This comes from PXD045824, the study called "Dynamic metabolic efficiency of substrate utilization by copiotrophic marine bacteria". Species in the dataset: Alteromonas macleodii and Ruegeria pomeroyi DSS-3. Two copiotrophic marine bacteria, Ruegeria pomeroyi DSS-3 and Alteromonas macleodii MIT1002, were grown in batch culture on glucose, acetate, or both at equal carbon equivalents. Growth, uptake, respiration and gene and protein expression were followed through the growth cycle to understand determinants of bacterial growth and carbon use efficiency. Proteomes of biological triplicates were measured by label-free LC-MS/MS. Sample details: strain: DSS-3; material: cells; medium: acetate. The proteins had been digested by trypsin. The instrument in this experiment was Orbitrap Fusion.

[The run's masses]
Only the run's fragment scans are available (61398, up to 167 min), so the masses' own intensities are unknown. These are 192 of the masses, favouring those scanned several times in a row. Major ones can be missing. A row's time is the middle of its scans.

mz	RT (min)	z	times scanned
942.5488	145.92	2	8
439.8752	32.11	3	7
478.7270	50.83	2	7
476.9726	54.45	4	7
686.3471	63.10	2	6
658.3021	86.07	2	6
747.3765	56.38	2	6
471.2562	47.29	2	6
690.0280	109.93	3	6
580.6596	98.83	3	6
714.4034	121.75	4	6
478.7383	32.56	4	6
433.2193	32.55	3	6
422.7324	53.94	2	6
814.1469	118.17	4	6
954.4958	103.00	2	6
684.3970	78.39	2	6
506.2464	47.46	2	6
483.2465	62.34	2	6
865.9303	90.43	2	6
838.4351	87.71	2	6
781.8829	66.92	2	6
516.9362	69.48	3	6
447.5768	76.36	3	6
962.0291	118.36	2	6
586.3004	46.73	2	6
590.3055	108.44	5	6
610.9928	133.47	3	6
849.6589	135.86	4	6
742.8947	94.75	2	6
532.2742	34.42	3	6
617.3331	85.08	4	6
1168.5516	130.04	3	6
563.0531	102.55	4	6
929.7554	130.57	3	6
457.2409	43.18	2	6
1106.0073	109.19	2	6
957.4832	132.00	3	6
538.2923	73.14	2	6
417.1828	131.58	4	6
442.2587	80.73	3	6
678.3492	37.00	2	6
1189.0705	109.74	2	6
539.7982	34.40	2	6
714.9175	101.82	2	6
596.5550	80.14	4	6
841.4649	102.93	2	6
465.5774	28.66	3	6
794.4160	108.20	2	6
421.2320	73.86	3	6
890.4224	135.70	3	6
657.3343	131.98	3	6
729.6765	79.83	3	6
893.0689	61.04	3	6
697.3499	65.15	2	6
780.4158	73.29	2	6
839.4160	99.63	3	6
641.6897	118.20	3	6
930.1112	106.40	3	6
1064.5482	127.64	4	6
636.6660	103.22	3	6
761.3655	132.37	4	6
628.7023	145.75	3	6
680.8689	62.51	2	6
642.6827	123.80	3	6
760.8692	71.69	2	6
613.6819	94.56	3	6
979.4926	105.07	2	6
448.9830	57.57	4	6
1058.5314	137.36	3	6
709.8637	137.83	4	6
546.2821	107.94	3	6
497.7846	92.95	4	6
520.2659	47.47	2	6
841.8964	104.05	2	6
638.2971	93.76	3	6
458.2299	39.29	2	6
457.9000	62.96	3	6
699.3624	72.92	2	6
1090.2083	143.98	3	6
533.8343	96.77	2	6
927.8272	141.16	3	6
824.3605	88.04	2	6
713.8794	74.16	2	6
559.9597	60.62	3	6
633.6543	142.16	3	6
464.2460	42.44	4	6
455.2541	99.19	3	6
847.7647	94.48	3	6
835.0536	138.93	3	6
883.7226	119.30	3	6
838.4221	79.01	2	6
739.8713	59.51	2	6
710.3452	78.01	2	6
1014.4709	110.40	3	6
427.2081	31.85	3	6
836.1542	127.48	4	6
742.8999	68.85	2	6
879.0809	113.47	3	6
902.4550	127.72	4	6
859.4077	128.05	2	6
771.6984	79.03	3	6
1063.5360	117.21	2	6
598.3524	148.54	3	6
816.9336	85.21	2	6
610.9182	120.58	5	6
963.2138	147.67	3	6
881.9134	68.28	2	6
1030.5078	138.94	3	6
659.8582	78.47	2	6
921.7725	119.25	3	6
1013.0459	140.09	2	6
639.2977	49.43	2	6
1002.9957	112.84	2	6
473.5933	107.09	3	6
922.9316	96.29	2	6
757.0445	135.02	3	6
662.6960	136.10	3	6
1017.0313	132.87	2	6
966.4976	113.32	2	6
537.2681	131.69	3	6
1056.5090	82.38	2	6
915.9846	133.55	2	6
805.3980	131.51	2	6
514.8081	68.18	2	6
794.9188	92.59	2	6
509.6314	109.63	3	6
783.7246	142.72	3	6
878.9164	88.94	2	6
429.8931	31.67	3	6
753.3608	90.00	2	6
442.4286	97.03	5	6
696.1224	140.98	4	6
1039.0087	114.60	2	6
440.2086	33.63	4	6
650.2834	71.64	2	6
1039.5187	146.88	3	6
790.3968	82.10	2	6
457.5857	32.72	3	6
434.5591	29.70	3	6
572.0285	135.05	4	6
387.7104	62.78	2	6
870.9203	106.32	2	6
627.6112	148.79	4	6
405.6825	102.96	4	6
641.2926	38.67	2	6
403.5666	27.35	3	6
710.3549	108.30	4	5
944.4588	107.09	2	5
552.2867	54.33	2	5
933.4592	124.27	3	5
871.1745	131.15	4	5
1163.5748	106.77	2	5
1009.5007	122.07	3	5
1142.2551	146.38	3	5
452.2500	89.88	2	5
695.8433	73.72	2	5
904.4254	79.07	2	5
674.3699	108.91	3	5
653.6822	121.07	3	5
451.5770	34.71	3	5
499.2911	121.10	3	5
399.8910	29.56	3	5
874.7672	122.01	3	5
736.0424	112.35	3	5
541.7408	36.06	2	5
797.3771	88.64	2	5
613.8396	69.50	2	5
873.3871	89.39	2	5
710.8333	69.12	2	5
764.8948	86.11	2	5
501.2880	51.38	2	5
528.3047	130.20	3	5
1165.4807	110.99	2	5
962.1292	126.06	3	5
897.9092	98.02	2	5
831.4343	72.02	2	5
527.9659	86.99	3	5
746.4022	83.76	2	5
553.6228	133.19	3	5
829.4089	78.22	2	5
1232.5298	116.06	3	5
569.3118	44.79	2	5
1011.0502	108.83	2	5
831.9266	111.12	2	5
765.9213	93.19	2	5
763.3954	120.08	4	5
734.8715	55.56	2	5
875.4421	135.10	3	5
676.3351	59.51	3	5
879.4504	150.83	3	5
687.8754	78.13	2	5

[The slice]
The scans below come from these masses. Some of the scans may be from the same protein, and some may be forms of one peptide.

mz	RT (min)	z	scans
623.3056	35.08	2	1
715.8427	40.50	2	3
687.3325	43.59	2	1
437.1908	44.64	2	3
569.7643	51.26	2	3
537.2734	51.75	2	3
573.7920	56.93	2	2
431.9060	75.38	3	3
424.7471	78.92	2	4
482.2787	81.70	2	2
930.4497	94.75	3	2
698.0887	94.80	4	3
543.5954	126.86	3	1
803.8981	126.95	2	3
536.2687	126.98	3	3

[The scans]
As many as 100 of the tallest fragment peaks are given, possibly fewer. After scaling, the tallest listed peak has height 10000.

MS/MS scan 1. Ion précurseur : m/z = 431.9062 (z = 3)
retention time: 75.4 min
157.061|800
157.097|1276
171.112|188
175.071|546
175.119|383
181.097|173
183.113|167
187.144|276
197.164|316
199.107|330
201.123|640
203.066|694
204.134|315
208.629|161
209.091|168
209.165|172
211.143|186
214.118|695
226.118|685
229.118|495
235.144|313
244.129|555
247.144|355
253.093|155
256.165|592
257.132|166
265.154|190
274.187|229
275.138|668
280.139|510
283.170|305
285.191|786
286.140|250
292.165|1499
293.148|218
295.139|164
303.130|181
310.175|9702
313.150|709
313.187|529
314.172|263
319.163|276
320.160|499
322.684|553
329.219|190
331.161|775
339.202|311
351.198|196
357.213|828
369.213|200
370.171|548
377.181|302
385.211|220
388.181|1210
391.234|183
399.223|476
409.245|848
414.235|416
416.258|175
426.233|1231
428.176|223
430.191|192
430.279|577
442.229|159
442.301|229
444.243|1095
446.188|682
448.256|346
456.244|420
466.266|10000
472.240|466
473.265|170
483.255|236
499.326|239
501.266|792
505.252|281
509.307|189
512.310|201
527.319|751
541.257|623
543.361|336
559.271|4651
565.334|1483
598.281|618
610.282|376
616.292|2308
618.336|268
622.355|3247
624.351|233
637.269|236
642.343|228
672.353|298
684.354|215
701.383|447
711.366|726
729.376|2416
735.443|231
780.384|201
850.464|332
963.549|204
Marked peaks:
466.266 → y4
310.175 → y2
559.271 → b5
622.355 → y6
729.376 → b7
292.165 → y2-H2O
565.334 → y5
157.097 → internal GV
426.233 → precursor-NH3(3+)
444.243 → b4
409.245 → y3
357.213 → internal DKI
331.161 → b3
711.366 → b7-H2O
313.150 → b3-H2O
214.118 → internal GVG
203.066 → b2
201.123 → internal ID-CO
541.257 → b5-H2O
256.165 → internal VGV
244.129 → internal DK
175.071 → a2
313.187 → internal GVGV
280.139 → b5(2+)
320.160 → internal GVY
229.118 → internal ID
399.223 → internal IDLG
472.240 → internal DKID
701.383 → a7
448.256 → y4-H2O
850.464 → y8
283.170 → y5(2+)
672.353 → b6
286.140 → internal DLG
735.443 → y7
385.211 → internal DLGV
293.148 → y2-NH3
963.549 → y9
171.112 → internal LG
391.234 → y3-H2O
Candidate: SDKIDLGVGVYK
Confidence: 0.99
From: Aromatic amino acid aminotransferase (tyrB, Q5LM44)

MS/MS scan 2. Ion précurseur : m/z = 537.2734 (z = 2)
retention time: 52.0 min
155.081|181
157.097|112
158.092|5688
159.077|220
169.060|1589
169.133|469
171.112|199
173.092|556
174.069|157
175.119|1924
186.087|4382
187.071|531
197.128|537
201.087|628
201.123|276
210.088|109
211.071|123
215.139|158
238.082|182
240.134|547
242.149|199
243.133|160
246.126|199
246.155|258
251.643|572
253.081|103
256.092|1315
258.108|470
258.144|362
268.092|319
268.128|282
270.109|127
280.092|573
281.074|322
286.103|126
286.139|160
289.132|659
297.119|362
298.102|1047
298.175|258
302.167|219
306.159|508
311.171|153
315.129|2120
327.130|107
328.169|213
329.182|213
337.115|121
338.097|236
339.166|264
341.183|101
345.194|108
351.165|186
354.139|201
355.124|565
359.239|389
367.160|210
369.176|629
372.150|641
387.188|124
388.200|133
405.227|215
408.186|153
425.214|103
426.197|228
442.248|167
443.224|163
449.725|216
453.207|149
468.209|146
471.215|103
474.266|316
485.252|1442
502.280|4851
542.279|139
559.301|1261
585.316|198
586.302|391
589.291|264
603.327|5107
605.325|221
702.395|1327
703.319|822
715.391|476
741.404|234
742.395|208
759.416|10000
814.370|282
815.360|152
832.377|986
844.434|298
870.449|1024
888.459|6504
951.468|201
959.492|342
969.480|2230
Marked peaks:
759.416 → y7
888.459 → y8
158.092 → a2
603.327 → y5
502.280 → y4
186.087 → b2
315.129 → b3
175.119 → y1
169.060 → b2-NH3
485.252 → y4-NH3
702.395 → y6
298.102 → b3-NH3
870.449 → y8-H2O
289.132 → y2-NH3
372.150 → b4
201.087 → internal AE
355.124 → b4-NH3
173.092 → internal AE-CO
240.134 → internal GVT-H2O
197.128 → internal PV
187.071 → internal EG
306.159 → y2
258.108 → internal AEG
169.133 → internal PV-CO
586.302 → y5-NH3
258.144 → internal GVT
297.119 → b3-H2O
959.492 → y9
268.128 → internal EGV-H2O
201.123 → internal VT
298.175 → internal VTP
741.404 → y7-H2O
159.077 → internal EG-CO
302.167 → y5(2+)
405.227 → y3
328.169 → internal PVM
742.395 → y7-NH3
354.139 → b4-H2O
585.316 → y5-H2O
443.224 → a5
286.139 → internal EGV
453.207 → b5-H2O
388.200 → y3-NH3
387.188 → internal EGVT
157.097 → internal GV
471.215 → b5
Candidate: NAEGVTPVMR
Confidence: 0.99
From: Aromatic amino acid aminotransferase (tyrB, Q5LM44)

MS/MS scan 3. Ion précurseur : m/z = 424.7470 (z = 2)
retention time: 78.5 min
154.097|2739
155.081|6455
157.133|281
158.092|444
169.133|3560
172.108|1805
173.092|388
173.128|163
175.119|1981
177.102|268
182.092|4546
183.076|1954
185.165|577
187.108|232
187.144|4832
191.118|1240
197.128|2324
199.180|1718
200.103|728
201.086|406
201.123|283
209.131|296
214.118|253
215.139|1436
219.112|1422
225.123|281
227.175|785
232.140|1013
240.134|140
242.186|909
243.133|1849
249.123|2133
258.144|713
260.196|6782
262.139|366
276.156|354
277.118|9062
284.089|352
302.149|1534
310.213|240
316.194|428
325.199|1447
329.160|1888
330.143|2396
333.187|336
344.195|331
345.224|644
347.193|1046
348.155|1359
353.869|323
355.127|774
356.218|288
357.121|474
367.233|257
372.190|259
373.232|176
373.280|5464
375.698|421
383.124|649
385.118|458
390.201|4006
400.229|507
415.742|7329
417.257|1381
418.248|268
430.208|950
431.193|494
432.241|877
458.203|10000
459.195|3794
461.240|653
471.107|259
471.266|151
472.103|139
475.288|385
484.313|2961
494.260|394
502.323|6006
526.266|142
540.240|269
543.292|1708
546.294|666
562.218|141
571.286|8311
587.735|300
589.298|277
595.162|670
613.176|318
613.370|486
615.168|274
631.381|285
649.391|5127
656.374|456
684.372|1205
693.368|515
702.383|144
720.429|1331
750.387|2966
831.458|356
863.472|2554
Marked peaks:
458.203 → b4-H2O
277.118 → internal FE
571.286 → b5-H2O
415.742 → precursor-H2O(2+)
260.196 → y2
502.323 → y4
373.280 → y3
649.391 → y5
182.092 → b2-H2O
390.201 → internal FEL
484.313 → y4-H2O
330.143 → b3-NH3
249.123 → internal FE-CO
183.076 → b2-NH3
329.160 → b3-H2O
243.133 → internal EL
172.108 → a2
199.180 → internal LI-CO
325.199 → y5(2+)
219.112 → internal AF
348.155 → internal AFE
720.429 → y6
191.118 → internal AF-CO
684.372 → b6-H2O
242.186 → y2-H2O
227.175 → internal LI
200.103 → b2
461.240 → internal AFEL
316.194 → y5-H2O(2+)
356.218 → internal ELI
631.381 → y5-H2O
225.123 → internal EL-H2O
589.298 → b5
372.190 → internal FEL-H2O
702.383 → b6
Candidate: QAFELIK
Confidence: 0.99
From: Aromatic amino acid aminotransferase (tyrB, Q5LM44)
Further peaks fit a co-eluting peptide: TIPVIGFEGGKR (3+), giving y1 175.119, b2 215.139, y4 417.257, y6 693.368, y7 750.387, y8 863.472

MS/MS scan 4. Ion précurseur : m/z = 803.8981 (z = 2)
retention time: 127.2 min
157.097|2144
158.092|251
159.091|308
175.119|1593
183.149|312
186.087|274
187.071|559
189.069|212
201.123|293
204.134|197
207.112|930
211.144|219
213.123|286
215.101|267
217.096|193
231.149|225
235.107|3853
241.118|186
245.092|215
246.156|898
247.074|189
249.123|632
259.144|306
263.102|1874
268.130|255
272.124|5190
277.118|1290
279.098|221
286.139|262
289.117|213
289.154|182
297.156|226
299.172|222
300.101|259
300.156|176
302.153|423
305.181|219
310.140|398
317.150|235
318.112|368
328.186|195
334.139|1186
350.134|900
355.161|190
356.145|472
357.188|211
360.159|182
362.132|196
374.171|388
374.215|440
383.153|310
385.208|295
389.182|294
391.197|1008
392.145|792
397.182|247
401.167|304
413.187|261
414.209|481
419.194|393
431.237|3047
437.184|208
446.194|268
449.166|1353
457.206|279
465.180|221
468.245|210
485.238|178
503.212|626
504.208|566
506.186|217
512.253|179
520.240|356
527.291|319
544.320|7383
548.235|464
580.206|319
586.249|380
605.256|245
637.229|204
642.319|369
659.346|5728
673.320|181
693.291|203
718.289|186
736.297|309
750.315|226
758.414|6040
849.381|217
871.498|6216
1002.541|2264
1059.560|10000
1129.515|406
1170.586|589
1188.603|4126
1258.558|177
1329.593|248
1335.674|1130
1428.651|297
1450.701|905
Marked peaks:
1059.560 → y10
544.320 → y5
871.498 → y8
758.414 → y7
659.346 → y6
272.124 → b3
1188.603 → y11
235.107 → internal DF-CO
431.237 → y4
1002.541 → y9
157.097 → b2
263.102 → internal DF
175.119 → y1
449.166 → internal DFEG
277.118 → internal FE
334.139 → internal FEG
1335.674 → y12
391.197 → a4
1450.701 → y13
246.156 → y2
392.145 → internal DFE
249.123 → internal FE-CO
1170.586 → y11-H2O
187.071 → internal EG
414.209 → y4-NH3
548.235 → b5
374.215 → y3
302.153 → internal GML
419.194 → b4
642.319 → y6-NH3
318.112 → internal EGM
520.240 → a5
527.291 → y5-NH3
736.297 → b7
385.208 → internal VDLG
186.087 → internal GQ
215.101 → internal VD
286.139 → internal DLG
300.101 → internal EGM-H2O
158.092 → y1-NH3
605.256 → b6
299.172 → internal LGQ
465.180 → internal FEGM
849.381 → b8
189.069 → internal GM
357.188 → y3-NH3
328.186 → internal LVD
718.289 → b7-H2O
Candidate: GVDFEGMLVDLGQAR
Confidence: 0.99
From: Aromatic amino acid aminotransferase (tyrB, Q5LM44)

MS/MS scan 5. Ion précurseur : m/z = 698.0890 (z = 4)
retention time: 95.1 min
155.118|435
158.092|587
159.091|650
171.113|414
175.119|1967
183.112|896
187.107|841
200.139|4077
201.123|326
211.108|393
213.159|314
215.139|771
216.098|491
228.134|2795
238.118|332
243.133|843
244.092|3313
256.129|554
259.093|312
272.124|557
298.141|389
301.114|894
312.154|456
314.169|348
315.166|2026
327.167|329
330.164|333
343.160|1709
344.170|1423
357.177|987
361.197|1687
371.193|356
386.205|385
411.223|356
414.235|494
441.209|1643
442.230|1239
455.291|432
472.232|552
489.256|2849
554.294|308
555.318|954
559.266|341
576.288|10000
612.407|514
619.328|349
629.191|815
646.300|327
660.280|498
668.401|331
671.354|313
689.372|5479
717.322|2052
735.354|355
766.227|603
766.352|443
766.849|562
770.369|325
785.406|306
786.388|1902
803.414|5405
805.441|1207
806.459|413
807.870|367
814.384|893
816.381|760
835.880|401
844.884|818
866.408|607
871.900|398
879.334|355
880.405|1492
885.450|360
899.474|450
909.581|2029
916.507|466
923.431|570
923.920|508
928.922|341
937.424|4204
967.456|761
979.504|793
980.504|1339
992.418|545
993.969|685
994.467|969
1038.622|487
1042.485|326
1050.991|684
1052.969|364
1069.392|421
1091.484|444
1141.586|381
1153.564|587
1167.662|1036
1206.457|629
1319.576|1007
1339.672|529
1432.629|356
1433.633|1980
Marked peaks:
576.288 → y4
689.372 → y5
803.414 → y6
937.424 → b18(2+)
244.092 → b3
489.256 → y3
717.322 → b13(2+)
315.166 → a4
1433.633 → b13
175.119 → y1
786.388 → y6-NH3
343.160 → b4
361.197 → y2
441.209 → internal PTGAN
880.405 → b17(2+)
344.170 → y2-NH3
442.230 → b5
994.467 → b19(2+) iso1
555.318 → b6
183.112 → internal LS-H2O
844.884 → b16(2+)
816.381 → b15(2+)
993.969 → b19(2+)
1050.991 → b20(2+)
159.091 → Imm-W
158.092 → y1-NH3
272.124 → internal GDV
256.129 → internal PTG
472.232 → y3-NH3
1339.672 → y12-NH3
414.235 → a5
216.098 → a3
916.507 → y7
899.474 → y7-NH3
835.880 → b16-H2O(2+)
871.900 → b17-NH3(2+)
1141.586 → y10-NH3
807.870 → b15-NH3(2+)
1052.969 → y18-NH3(2+)
371.193 → internal GDVV
314.169 → internal DVV
559.266 → y4-NH3
928.922 → b18-NH3(2+)
238.118 → internal PTG-H2O
668.401 → b7
327.167 → internal PTGA
1042.485 → b20-NH3(2+)
201.123 → internal LS
213.159 → internal VL
671.354 → y5-H2O
554.294 → internal PTGANL
785.406 → y6-H2O
Candidate: AGDVVLLHGC(cam)C(cam)HNPTGANLNLSQWR
Confidence: 0.99
From: Aromatic amino acid aminotransferase (tyrB, Q5LM44)
Further peaks fit a co-eluting peptide: NIEEPISPALLAK (2+), giving b2 228.134, b3 357.177, y6 612.407, y9 909.581, y10 1038.622, y11 1167.662

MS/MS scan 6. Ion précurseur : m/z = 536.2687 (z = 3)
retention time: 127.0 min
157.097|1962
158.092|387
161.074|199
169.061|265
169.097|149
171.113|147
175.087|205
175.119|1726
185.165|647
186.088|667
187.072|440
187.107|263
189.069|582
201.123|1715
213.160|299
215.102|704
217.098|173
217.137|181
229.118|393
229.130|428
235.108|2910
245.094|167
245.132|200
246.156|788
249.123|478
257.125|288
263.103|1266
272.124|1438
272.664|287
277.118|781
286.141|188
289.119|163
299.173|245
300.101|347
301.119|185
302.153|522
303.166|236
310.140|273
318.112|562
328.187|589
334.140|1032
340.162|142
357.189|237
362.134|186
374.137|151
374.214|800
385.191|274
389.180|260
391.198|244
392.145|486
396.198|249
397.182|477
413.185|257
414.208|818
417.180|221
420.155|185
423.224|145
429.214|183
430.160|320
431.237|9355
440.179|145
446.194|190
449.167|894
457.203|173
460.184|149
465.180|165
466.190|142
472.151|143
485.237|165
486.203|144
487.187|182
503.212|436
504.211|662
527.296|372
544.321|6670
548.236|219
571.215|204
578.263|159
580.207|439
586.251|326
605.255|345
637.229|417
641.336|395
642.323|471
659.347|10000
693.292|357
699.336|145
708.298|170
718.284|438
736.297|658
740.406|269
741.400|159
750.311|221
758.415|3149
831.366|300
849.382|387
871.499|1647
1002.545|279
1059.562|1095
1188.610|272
The same neutral mass as scan 4, in a different charge state and at about the same time. Shared peaks include that scan's y4, y5, y6, y7, y8, y9, y10 and y11.
Marked peaks:
659.347 → y6
431.237 → y4
544.321 → y5
758.415 → y7
235.108 → internal DF-CO
157.097 → b2
175.119 → y1
201.123 → internal DL-CO
871.499 → y8
272.124 → b3
263.103 → internal DF
1059.562 → y10
334.140 → internal FEG
449.167 → internal DFEG
414.208 → y4-NH3
374.214 → y3
246.156 → y2
277.118 → internal FE
215.102 → internal VD
186.088 → internal GQ
736.297 → b7
185.165 → internal LV-CO
328.187 → internal LVD
189.069 → internal GM
318.112 → internal EGM
302.153 → internal GML
392.145 → internal DFE
249.123 → internal FE-CO
642.323 → y6-NH3
187.072 → internal EG
718.284 → b7-H2O
229.130 → y2-NH3
641.336 → y6-H2O
229.118 → internal DL
158.092 → y1-NH3
849.382 → b8
527.296 → y5-NH3
300.101 → internal EGM-H2O
605.255 → b6
831.366 → b8-H2O
213.160 → internal LV
257.125 → internal GQA
272.664 → y5(2+)
1002.545 → y9
1188.610 → y11
740.406 → y7-H2O
169.061 → internal EG-H2O
187.107 → internal VD-CO
299.173 → internal LGQ
357.189 → y3-NH3
548.236 → b5
245.132 → internal ML
161.074 → internal GM-CO
286.141 → internal DLG
217.137 → internal ML-CO
708.298 → a7
465.180 → internal FEGM
374.137 → internal DFE-H2O
171.113 → internal LG
Candidate: GVDFEGMLVDLGQAR
Confidence: 0.99
From: Aromatic amino acid aminotransferase (tyrB, Q5LM44)

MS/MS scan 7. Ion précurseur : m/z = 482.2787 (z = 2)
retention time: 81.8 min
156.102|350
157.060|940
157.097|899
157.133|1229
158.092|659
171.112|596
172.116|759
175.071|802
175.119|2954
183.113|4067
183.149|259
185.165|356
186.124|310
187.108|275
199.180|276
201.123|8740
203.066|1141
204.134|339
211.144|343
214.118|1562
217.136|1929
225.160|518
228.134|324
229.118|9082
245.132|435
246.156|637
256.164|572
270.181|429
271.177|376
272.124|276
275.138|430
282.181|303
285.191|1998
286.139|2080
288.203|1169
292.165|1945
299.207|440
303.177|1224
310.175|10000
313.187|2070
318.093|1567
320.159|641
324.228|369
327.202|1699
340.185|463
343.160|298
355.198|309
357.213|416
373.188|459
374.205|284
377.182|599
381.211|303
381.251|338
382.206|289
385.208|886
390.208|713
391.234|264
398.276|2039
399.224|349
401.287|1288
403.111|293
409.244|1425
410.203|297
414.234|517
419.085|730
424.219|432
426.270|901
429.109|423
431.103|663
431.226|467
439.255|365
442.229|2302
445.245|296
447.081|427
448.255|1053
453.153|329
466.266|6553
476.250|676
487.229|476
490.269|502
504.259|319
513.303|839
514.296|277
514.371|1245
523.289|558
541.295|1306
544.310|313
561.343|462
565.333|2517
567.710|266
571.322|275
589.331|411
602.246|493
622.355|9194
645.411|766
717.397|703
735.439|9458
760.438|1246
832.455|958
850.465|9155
Relative to scan 1, the neutral mass is about 330.15 Da lighter. The peaks in common include scan 1's y2, y3, y4, y5, y6, y7 and y8. Shifted by that mass: scan 1's b5 to 229.118 (b2 here), b7 to 399.224 (b4 here).
Marked peaks:
310.175 → y2
735.439 → y7
622.355 → y6
850.465 → y8
229.118 → b2
201.123 → a2
466.266 → y4
565.333 → y5
286.139 → internal DLG
313.187 → internal GVGV
292.165 → y2-H2O
327.202 → internal LGVG
214.118 → internal GVG
409.244 → y3
448.255 → y4-H2O
832.455 → y8-H2O
157.097 → internal GV
385.208 → internal DLGV
320.159 → internal GVY
171.112 → internal LG
256.164 → internal VGV
270.181 → internal LGV
399.224 → b4
381.211 → b4-H2O
391.234 → y3-H2O
Candidate: IDLGVGVYK
Confidence: 0.99
From: Aromatic amino acid aminotransferase (tyrB, Q5LM44)

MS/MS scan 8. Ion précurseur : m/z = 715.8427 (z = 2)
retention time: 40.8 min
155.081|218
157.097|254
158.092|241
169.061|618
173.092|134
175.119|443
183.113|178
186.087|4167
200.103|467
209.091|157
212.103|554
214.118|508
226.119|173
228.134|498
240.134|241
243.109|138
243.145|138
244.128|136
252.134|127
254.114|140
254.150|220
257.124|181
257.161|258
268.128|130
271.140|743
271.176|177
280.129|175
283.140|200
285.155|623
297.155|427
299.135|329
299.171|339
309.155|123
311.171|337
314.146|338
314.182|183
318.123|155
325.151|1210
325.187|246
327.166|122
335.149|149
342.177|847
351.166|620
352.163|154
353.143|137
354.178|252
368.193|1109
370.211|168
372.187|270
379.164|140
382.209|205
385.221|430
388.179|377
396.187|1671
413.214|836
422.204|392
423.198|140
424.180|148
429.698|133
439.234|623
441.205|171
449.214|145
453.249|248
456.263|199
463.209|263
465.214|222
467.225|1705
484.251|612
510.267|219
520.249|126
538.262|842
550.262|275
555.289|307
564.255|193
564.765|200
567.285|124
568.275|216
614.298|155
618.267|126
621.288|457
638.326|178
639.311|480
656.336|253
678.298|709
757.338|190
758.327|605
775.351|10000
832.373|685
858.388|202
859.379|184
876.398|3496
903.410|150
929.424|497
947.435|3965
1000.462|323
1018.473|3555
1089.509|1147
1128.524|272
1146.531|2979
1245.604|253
Marked peaks:
775.351 → y8
186.087 → b2
947.435 → y10
1018.473 → y11
876.398 → y9
1146.531 → y13
467.225 → b6-NH3
396.187 → b5-NH3
325.151 → b4-NH3
1089.509 → y12
342.177 → b4
538.262 → b7-NH3
413.214 → b5
271.140 → internal NVG
678.298 → y7
285.155 → b3
169.061 → b2-NH3
484.251 → b6
758.327 → y8-NH3
212.103 → internal PGG
214.118 → internal NV
228.134 → internal VGA
929.424 → y10-H2O
639.311 → b8-NH3
200.103 → internal GAA
175.119 → y1
385.221 → a5
388.179 → y8(2+)
299.171 → internal VGAA
1000.462 → y11-H2O
555.289 → b7
1128.524 → y13-H2O
463.209 → y4
257.161 → a3
157.097 → internal VG
656.336 → b8
1245.604 → y14
158.092 → a2
465.214 → y10-H2O(2+)
155.081 → internal PG
858.388 → y9-H2O
564.765 → y13-H2O(2+)
564.255 → y5
757.338 → y8-H2O
859.379 → y9-NH3
314.182 → a4
638.326 → b8-H2O
226.119 → internal AAT-H2O
614.298 → y14-H2O(2+)
318.123 → y2-NH3
335.149 → y2
244.128 → internal AAT
173.092 → internal AT
429.698 → y9-H2O(2+)
268.128 → b3-NH3
327.166 → internal ATPG
Candidate: ANVGAAATPGGTGAC(cam)R
Confidence: 0.98
From: Aromatic amino acid aminotransferase (tyrB, Q5LM44)

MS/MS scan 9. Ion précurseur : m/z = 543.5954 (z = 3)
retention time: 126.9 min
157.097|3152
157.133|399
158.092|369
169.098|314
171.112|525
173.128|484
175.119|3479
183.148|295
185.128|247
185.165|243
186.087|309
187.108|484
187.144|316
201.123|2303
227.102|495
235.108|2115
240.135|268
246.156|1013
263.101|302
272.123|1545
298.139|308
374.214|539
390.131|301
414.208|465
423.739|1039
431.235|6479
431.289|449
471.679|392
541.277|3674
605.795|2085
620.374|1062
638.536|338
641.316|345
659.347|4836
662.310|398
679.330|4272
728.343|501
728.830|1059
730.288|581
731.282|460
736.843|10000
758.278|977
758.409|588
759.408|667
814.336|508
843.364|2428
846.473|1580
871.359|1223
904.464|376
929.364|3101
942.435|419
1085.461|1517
Relative to scan 6, the neutral mass is about 21.98 Da heavier. Recurring here: scan 6's b2, b3, y1, y2, y3, y4, y6 and y7. Shifted by that mass: scan 6's b7 to 758.278, b8 to 871.359.
Marked peaks:
736.843 → y13(2+)
431.235 → y4
659.347 → y6
679.330 → y12(2+)
175.119 → y1
157.097 → b2
843.364 → a8
235.108 → internal DF-CO
605.795 → y11(2+)
272.123 → b3
1085.461 → b10
871.359 → b8
246.156 → y2
758.278 → b7
758.409 → y7
730.288 → a7
374.214 → y3
171.112 → internal LG
414.208 → y4-NH3
158.092 → y1-NH3
186.087 → internal GQ
263.101 → internal DF
Candidate: GVDFEGMLVDLGQAR + a sodium ion in place of a proton (+21.982 Da) (site open)
Confidence: 0.90
From: Aromatic amino acid aminotransferase (tyrB, Q5LM44)

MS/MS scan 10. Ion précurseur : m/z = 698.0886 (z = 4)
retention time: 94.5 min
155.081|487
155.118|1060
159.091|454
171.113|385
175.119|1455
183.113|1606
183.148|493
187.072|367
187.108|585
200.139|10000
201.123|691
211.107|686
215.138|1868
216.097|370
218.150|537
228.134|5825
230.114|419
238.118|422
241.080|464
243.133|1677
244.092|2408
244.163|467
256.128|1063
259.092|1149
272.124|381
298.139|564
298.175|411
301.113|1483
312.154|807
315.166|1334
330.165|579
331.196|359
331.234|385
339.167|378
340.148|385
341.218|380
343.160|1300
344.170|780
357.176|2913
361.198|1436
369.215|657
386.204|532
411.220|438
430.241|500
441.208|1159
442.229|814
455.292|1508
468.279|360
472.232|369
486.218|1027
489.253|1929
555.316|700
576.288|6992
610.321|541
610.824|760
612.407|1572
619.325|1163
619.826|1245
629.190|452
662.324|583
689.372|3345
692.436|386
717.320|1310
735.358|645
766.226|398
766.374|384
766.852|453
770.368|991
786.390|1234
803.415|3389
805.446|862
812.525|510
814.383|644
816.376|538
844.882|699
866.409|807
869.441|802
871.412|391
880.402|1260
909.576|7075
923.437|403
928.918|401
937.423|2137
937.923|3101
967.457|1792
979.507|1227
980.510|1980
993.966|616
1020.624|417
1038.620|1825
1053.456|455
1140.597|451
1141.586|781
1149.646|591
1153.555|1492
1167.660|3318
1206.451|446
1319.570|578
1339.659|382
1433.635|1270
The same precursor as scan 5. Shared peaks include that scan's b18(2+), b19(2+), y1, y2, y3, y4, y5 and y6.
Marked peaks:
576.288 → y4
803.415 → y6
689.372 → y5
937.923 → b18(2+) iso1
244.092 → b3
937.423 → b18(2+)
489.253 → y3
175.119 → y1
361.198 → y2
315.166 → a4
717.320 → b13(2+)
343.160 → b4
1433.635 → b13
880.402 → b17(2+)
786.390 → y6-NH3
441.208 → internal PTGAN
256.128 → internal PTG
442.229 → b5
344.170 → y2-NH3
555.316 → b6
844.882 → b16(2+)
993.966 → b19(2+)
816.376 → b15(2+)
159.091 → Imm-W
1140.597 → y10-H2O
238.118 → internal PTG-H2O
230.114 → internal TGA
928.918 → b18-NH3(2+)
272.124 → internal GDV
341.218 → internal LNL
216.097 → a3
472.232 → y3-NH3
Candidate: AGDVVLLHGC(cam)C(cam)HNPTGANLNLSQWR
Confidence: 0.99
From: Aromatic amino acid aminotransferase (tyrB, Q5LM44)
Further peaks fit a co-eluting peptide: NIEEPISPALLAK (2+), giving y2 218.150, b2 228.134, y3 331.234, b3 357.176, b4 486.218, y6 612.407, y8 812.525, y9 909.576, y10 1038.620, y11 1167.660

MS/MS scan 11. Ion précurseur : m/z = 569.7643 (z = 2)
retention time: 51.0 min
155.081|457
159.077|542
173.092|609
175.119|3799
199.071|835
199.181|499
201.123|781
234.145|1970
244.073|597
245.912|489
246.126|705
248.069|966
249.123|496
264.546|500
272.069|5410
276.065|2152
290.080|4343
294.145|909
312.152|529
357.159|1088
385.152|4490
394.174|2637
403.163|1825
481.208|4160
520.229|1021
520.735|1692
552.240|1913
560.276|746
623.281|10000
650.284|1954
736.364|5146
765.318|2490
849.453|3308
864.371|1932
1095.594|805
Marked peaks:
623.281 → y6
272.069 → b2-H2O
736.364 → y7
385.152 → b3-H2O
290.080 → b2
481.208 → y4
849.453 → y8
394.174 → y3
234.145 → y2
552.240 → y5
403.163 → b3
248.069 → internal SC(cam)
159.077 → internal AS
Candidate: EC(cam)LIAASC(cam)SK
Confidence: 0.99
From: Aromatic amino acid aminotransferase (tyrB, Q5LM44)

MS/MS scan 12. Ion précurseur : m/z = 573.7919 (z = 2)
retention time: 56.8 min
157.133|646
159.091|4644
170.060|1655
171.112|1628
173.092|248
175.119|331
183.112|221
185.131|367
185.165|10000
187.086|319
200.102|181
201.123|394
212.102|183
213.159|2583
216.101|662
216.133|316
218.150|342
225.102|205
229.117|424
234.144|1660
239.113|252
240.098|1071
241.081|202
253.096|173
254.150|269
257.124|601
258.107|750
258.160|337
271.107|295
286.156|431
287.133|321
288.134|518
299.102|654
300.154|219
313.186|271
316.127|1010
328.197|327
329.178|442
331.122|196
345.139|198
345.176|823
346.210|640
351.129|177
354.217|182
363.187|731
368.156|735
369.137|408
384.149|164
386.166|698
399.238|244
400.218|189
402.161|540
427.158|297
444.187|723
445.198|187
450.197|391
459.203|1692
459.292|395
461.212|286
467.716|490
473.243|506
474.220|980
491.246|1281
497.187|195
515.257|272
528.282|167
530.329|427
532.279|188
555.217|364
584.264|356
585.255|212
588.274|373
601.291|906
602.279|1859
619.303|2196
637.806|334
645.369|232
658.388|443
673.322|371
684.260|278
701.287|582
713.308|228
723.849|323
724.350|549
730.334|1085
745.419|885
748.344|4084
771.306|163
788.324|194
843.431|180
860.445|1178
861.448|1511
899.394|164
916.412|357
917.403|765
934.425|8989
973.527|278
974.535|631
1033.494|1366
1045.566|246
Marked peaks:
185.165 → a2
934.425 → y7
159.091 → Imm-W
748.344 → y6
213.159 → b2
619.303 → y5
602.279 → y5-NH3
459.203 → y7-NH3(2+)
234.144 → y2
1033.494 → y8
491.246 → y4
730.334 → y6-H2O
240.098 → internal EQ-H2O
316.127 → internal WE
474.220 → y4-NH3
601.291 → y5-H2O
345.176 → y3-H2O
917.403 → y7-NH3
258.107 → internal EQ
368.156 → internal EQQ-H2O
363.187 → y3
444.187 → internal WEQ
386.166 → internal EQQ
257.124 → internal QQ
288.134 → internal WE-CO
467.716 → y7(2+)
286.156 → internal VW
916.412 → y7-H2O
258.160 → internal VW-CO
216.133 → y2-H2O
399.238 → b3
345.139 → internal QES
528.282 → b4
Candidate: IVWEQQESK
Confidence: 0.99
From: Aromatic amino acid aminotransferase (tyrB, Q5LM44)
Further peaks fit a co-eluting peptide: VAIDSGAAIQAK (2+), giving b2 171.112, y2 218.150, y3 346.210, y4 459.292, y5 530.329, y7 658.388, y8 745.419, y9 860.445, y10 973.527

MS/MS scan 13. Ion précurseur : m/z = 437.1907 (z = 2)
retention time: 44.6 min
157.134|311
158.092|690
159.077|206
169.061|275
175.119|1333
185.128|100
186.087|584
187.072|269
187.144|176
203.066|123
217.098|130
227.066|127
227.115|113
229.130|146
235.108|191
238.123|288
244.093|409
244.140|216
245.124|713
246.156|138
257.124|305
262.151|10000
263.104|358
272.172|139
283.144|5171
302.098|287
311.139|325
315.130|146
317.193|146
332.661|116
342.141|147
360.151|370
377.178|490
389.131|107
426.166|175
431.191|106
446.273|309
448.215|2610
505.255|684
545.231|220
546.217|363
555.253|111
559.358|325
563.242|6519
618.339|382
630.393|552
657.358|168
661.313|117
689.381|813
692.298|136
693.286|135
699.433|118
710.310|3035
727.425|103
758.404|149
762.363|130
Marked peaks:
262.151 → y2
563.242 → y5
283.144 → a2
710.310 → y6
448.215 → y4
175.119 → y1
245.124 → y2-NH3
158.092 → y1-NH3
377.178 → y3
360.151 → y3-NH3
546.217 → y5-NH3
263.104 → internal FD
311.139 → b2
302.098 → internal DAD
187.072 → internal DA
545.231 → y5-H2O
244.140 → y2-H2O
159.077 → internal DA-CO
235.108 → internal FD-CO
426.166 → b3
692.298 → y6-H2O
693.286 → y6-NH3
203.066 → internal DS
389.131 → internal DADS
431.191 → y4-NH3
Candidate: YFDADSR
Confidence: 0.99
From: Aromatic amino acid aminotransferase (tyrB, Q5LM44)

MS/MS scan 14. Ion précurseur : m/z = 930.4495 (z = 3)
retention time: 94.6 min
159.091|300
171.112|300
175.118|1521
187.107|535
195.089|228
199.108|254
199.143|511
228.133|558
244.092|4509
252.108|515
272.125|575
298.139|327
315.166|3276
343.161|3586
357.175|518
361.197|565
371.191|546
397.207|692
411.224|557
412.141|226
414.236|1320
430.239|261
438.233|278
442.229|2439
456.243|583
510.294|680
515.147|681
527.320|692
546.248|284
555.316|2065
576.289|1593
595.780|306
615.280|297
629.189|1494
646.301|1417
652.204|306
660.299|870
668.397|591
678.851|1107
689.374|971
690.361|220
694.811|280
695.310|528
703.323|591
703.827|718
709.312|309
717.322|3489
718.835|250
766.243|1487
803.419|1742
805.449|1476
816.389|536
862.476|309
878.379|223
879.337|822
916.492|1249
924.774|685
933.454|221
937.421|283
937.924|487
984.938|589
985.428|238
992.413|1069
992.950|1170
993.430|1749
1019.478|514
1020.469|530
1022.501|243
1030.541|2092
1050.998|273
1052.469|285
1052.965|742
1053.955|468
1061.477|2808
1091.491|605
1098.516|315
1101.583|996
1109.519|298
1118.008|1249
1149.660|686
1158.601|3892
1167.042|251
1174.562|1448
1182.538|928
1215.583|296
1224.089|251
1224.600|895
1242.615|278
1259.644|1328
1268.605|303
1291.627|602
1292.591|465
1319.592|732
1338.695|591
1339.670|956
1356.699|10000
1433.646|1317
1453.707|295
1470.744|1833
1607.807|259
Same neutral mass as scan 5, at another charge and at about the same time. Shared peaks include scan 5's b18(2+), b20(2+), y1, y2, y4, y5, y6 and y7.
Marked peaks:
1356.699 → y12
244.092 → b3
1158.601 → y10
343.161 → b4
717.322 → b13(2+)
315.166 → a4
1061.477 → y18(2+)
442.229 → b5
1030.541 → y8
555.316 → b6
1470.744 → y13
803.419 → y6
576.289 → y4
175.118 → y1
805.449 → b8
1174.562 → y20(2+)
1259.644 → y11
414.236 → a5
1433.646 → b13
916.492 → y7
1118.008 → y19(2+)
992.950 → y17(2+)
678.851 → y12(2+)
1101.583 → y9
689.374 → y5
1339.670 → y12-NH3
1182.538 → b11
660.299 → b12(2+)
1052.965 → y18-NH3(2+)
1319.592 → b12
527.320 → a6
924.774 → precursor-NH3(3+)
515.147 → internal HGC(cam)C(cam)
668.397 → b7
1338.695 → y12-H2O
272.125 → internal GDV
361.197 → y2
228.133 → internal NL
371.191 → internal GDVV
252.108 → internal HN
199.143 → internal VV
937.924 → b18(2+) iso1
1098.516 → b21-H2O(2+)
862.476 → b9
159.091 → Imm-W
171.112 → internal PT-CO
1109.519 → y19-NH3(2+)
1215.583 → y21-NH3(2+)
1453.707 → y13-NH3
1052.469 → y18-H2O(2+)
937.421 → b18(2+)
1242.615 → y11-NH3
1050.998 → b20(2+)
1607.807 → y14
199.108 → internal PT
1224.089 → y21(2+)
1022.501 → b10
195.089 → internal HG
412.141 → internal C(cam)HN
Candidate: AGDVVLLHGC(cam)C(cam)HNPTGANLNLSQWR
Confidence: 0.99
From: Aromatic amino acid aminotransferase (tyrB, Q5LM44)

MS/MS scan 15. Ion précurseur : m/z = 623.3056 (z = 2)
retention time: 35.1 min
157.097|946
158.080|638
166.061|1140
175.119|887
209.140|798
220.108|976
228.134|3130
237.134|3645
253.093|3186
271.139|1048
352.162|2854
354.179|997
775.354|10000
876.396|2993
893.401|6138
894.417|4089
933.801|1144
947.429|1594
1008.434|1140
Relative to scan 8, this peptide measures about 185.07 Da lighter. The peaks in common include scan 8's y1, y8, y9 and y10. Moved by the same mass: that scan's b4 to 157.097 (b2 here), b5 to 228.134 (b3 here).
Marked peaks:
775.354 → y8
228.134 → b3
876.396 → y9
947.429 → y10
271.139 → internal GAAA
157.097 → b2
175.119 → y1
Candidate: VGAAATPGGTGAC(cam)R
Confidence: 0.90
From: Aromatic amino acid aminotransferase (tyrB, Q5LM44)

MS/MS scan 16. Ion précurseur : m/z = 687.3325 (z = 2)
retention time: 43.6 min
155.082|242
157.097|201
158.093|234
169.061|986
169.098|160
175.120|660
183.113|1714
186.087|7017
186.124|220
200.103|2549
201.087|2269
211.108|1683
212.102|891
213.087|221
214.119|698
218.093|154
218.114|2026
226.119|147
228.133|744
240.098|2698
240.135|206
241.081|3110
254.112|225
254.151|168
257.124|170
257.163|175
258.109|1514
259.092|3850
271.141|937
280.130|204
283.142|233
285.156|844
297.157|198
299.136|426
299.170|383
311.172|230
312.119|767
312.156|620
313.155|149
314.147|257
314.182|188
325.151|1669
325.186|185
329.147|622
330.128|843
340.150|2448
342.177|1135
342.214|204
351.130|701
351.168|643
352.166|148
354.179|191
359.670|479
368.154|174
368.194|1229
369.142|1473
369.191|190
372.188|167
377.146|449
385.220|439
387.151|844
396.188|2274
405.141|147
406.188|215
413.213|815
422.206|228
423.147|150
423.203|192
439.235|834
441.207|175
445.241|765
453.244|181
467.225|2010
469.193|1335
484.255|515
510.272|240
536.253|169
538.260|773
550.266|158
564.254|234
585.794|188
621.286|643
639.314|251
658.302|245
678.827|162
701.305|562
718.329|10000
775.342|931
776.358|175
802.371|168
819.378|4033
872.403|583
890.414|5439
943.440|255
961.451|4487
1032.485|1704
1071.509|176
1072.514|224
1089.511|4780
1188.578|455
Relative to scan 8, the neutral mass is about 57.02 Da lighter. The peaks in common include scan 8's b2, b3, b4, b5, b6 and y1. Shifted by that mass, divided by the ion's charge: scan 8's y4 to 406.188, y8 to 718.329, y8(2+) to 359.670, y9 to 819.378, y10 to 890.414.
Marked peaks:
718.329 → y8
186.087 → b2
890.414 → y10
1089.511 → y13
961.451 → y11
819.378 → y9
200.103 → internal GAA
396.188 → b5-NH3
467.225 → b6-NH3
1032.485 → y12
325.151 → b4-NH3
342.177 → b4
169.061 → b2-NH3
271.141 → internal NVG
212.102 → internal PGG
285.156 → b3
413.213 → b5
538.260 → b7-NH3
228.133 → internal VGA
214.119 → internal NV
175.120 → y1
872.403 → y10-H2O
701.305 → y8-NH3
484.255 → b6
359.670 → y8(2+)
1188.578 → y14
385.220 → a5
299.170 → internal VGAA
943.440 → y11-H2O
639.314 → b8-NH3
155.082 → internal PG
158.093 → a2
564.254 → y6
1072.514 → y13-H2O iso1
186.124 → internal NV-CO
406.188 → y4
157.097 → internal VG
314.182 → a4
585.794 → y14-H2O(2+)
1071.509 → y13-H2O
441.207 → internal PGGTGA
257.163 → a3
536.253 → y13-H2O(2+)
678.827 → precursor-NH3(2+)
Candidate: ANVGAAATPGGTGACR
Confidence: 0.98
From: Aromatic amino acid aminotransferase (tyrB, Q5LM44)

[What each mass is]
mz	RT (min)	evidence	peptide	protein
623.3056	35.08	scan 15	VGAAATPGGTGAC(cam)R	tyrB
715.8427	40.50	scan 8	ANVGAAATPGGTGAC(cam)R	tyrB
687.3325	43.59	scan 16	ANVGAAATPGGTGACR	tyrB
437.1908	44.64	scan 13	YFDADSR	tyrB
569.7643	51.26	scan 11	EC(cam)LIAASC(cam)SK	tyrB
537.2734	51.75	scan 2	NAEGVTPVMR	tyrB
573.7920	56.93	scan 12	IVWEQQESK	tyrB
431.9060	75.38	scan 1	SDKIDLGVGVYK	tyrB
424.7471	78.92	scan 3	QAFELIK	tyrB
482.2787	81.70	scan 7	IDLGVGVYK	tyrB
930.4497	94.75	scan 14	AGDVVLLHGC(cam)C(cam)HNPTGANLNLSQWR	tyrB
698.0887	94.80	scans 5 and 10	AGDVVLLHGC(cam)C(cam)HNPTGANLNLSQWR	tyrB
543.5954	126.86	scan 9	GVDFEGMLVDLGQAR and a sodium ion in place of a proton (+21.982 Da), position not fixed by the fragments	tyrB
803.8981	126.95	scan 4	GVDFEGMLVDLGQAR	tyrB
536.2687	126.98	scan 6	GVDFEGMLVDLGQAR	tyrB

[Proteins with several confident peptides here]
- Scans 1, 2, 3, 4, 5, 6, 7, 8, 9, 10, 11, 12, 13, 14, 15 and 16: 11 peptides of Aromatic amino acid aminotransferase (tyrB, Q5LM44). These scans cover residues 26-47, 55-63, 90-112, 146-192 and 234-243 of its 394 residues.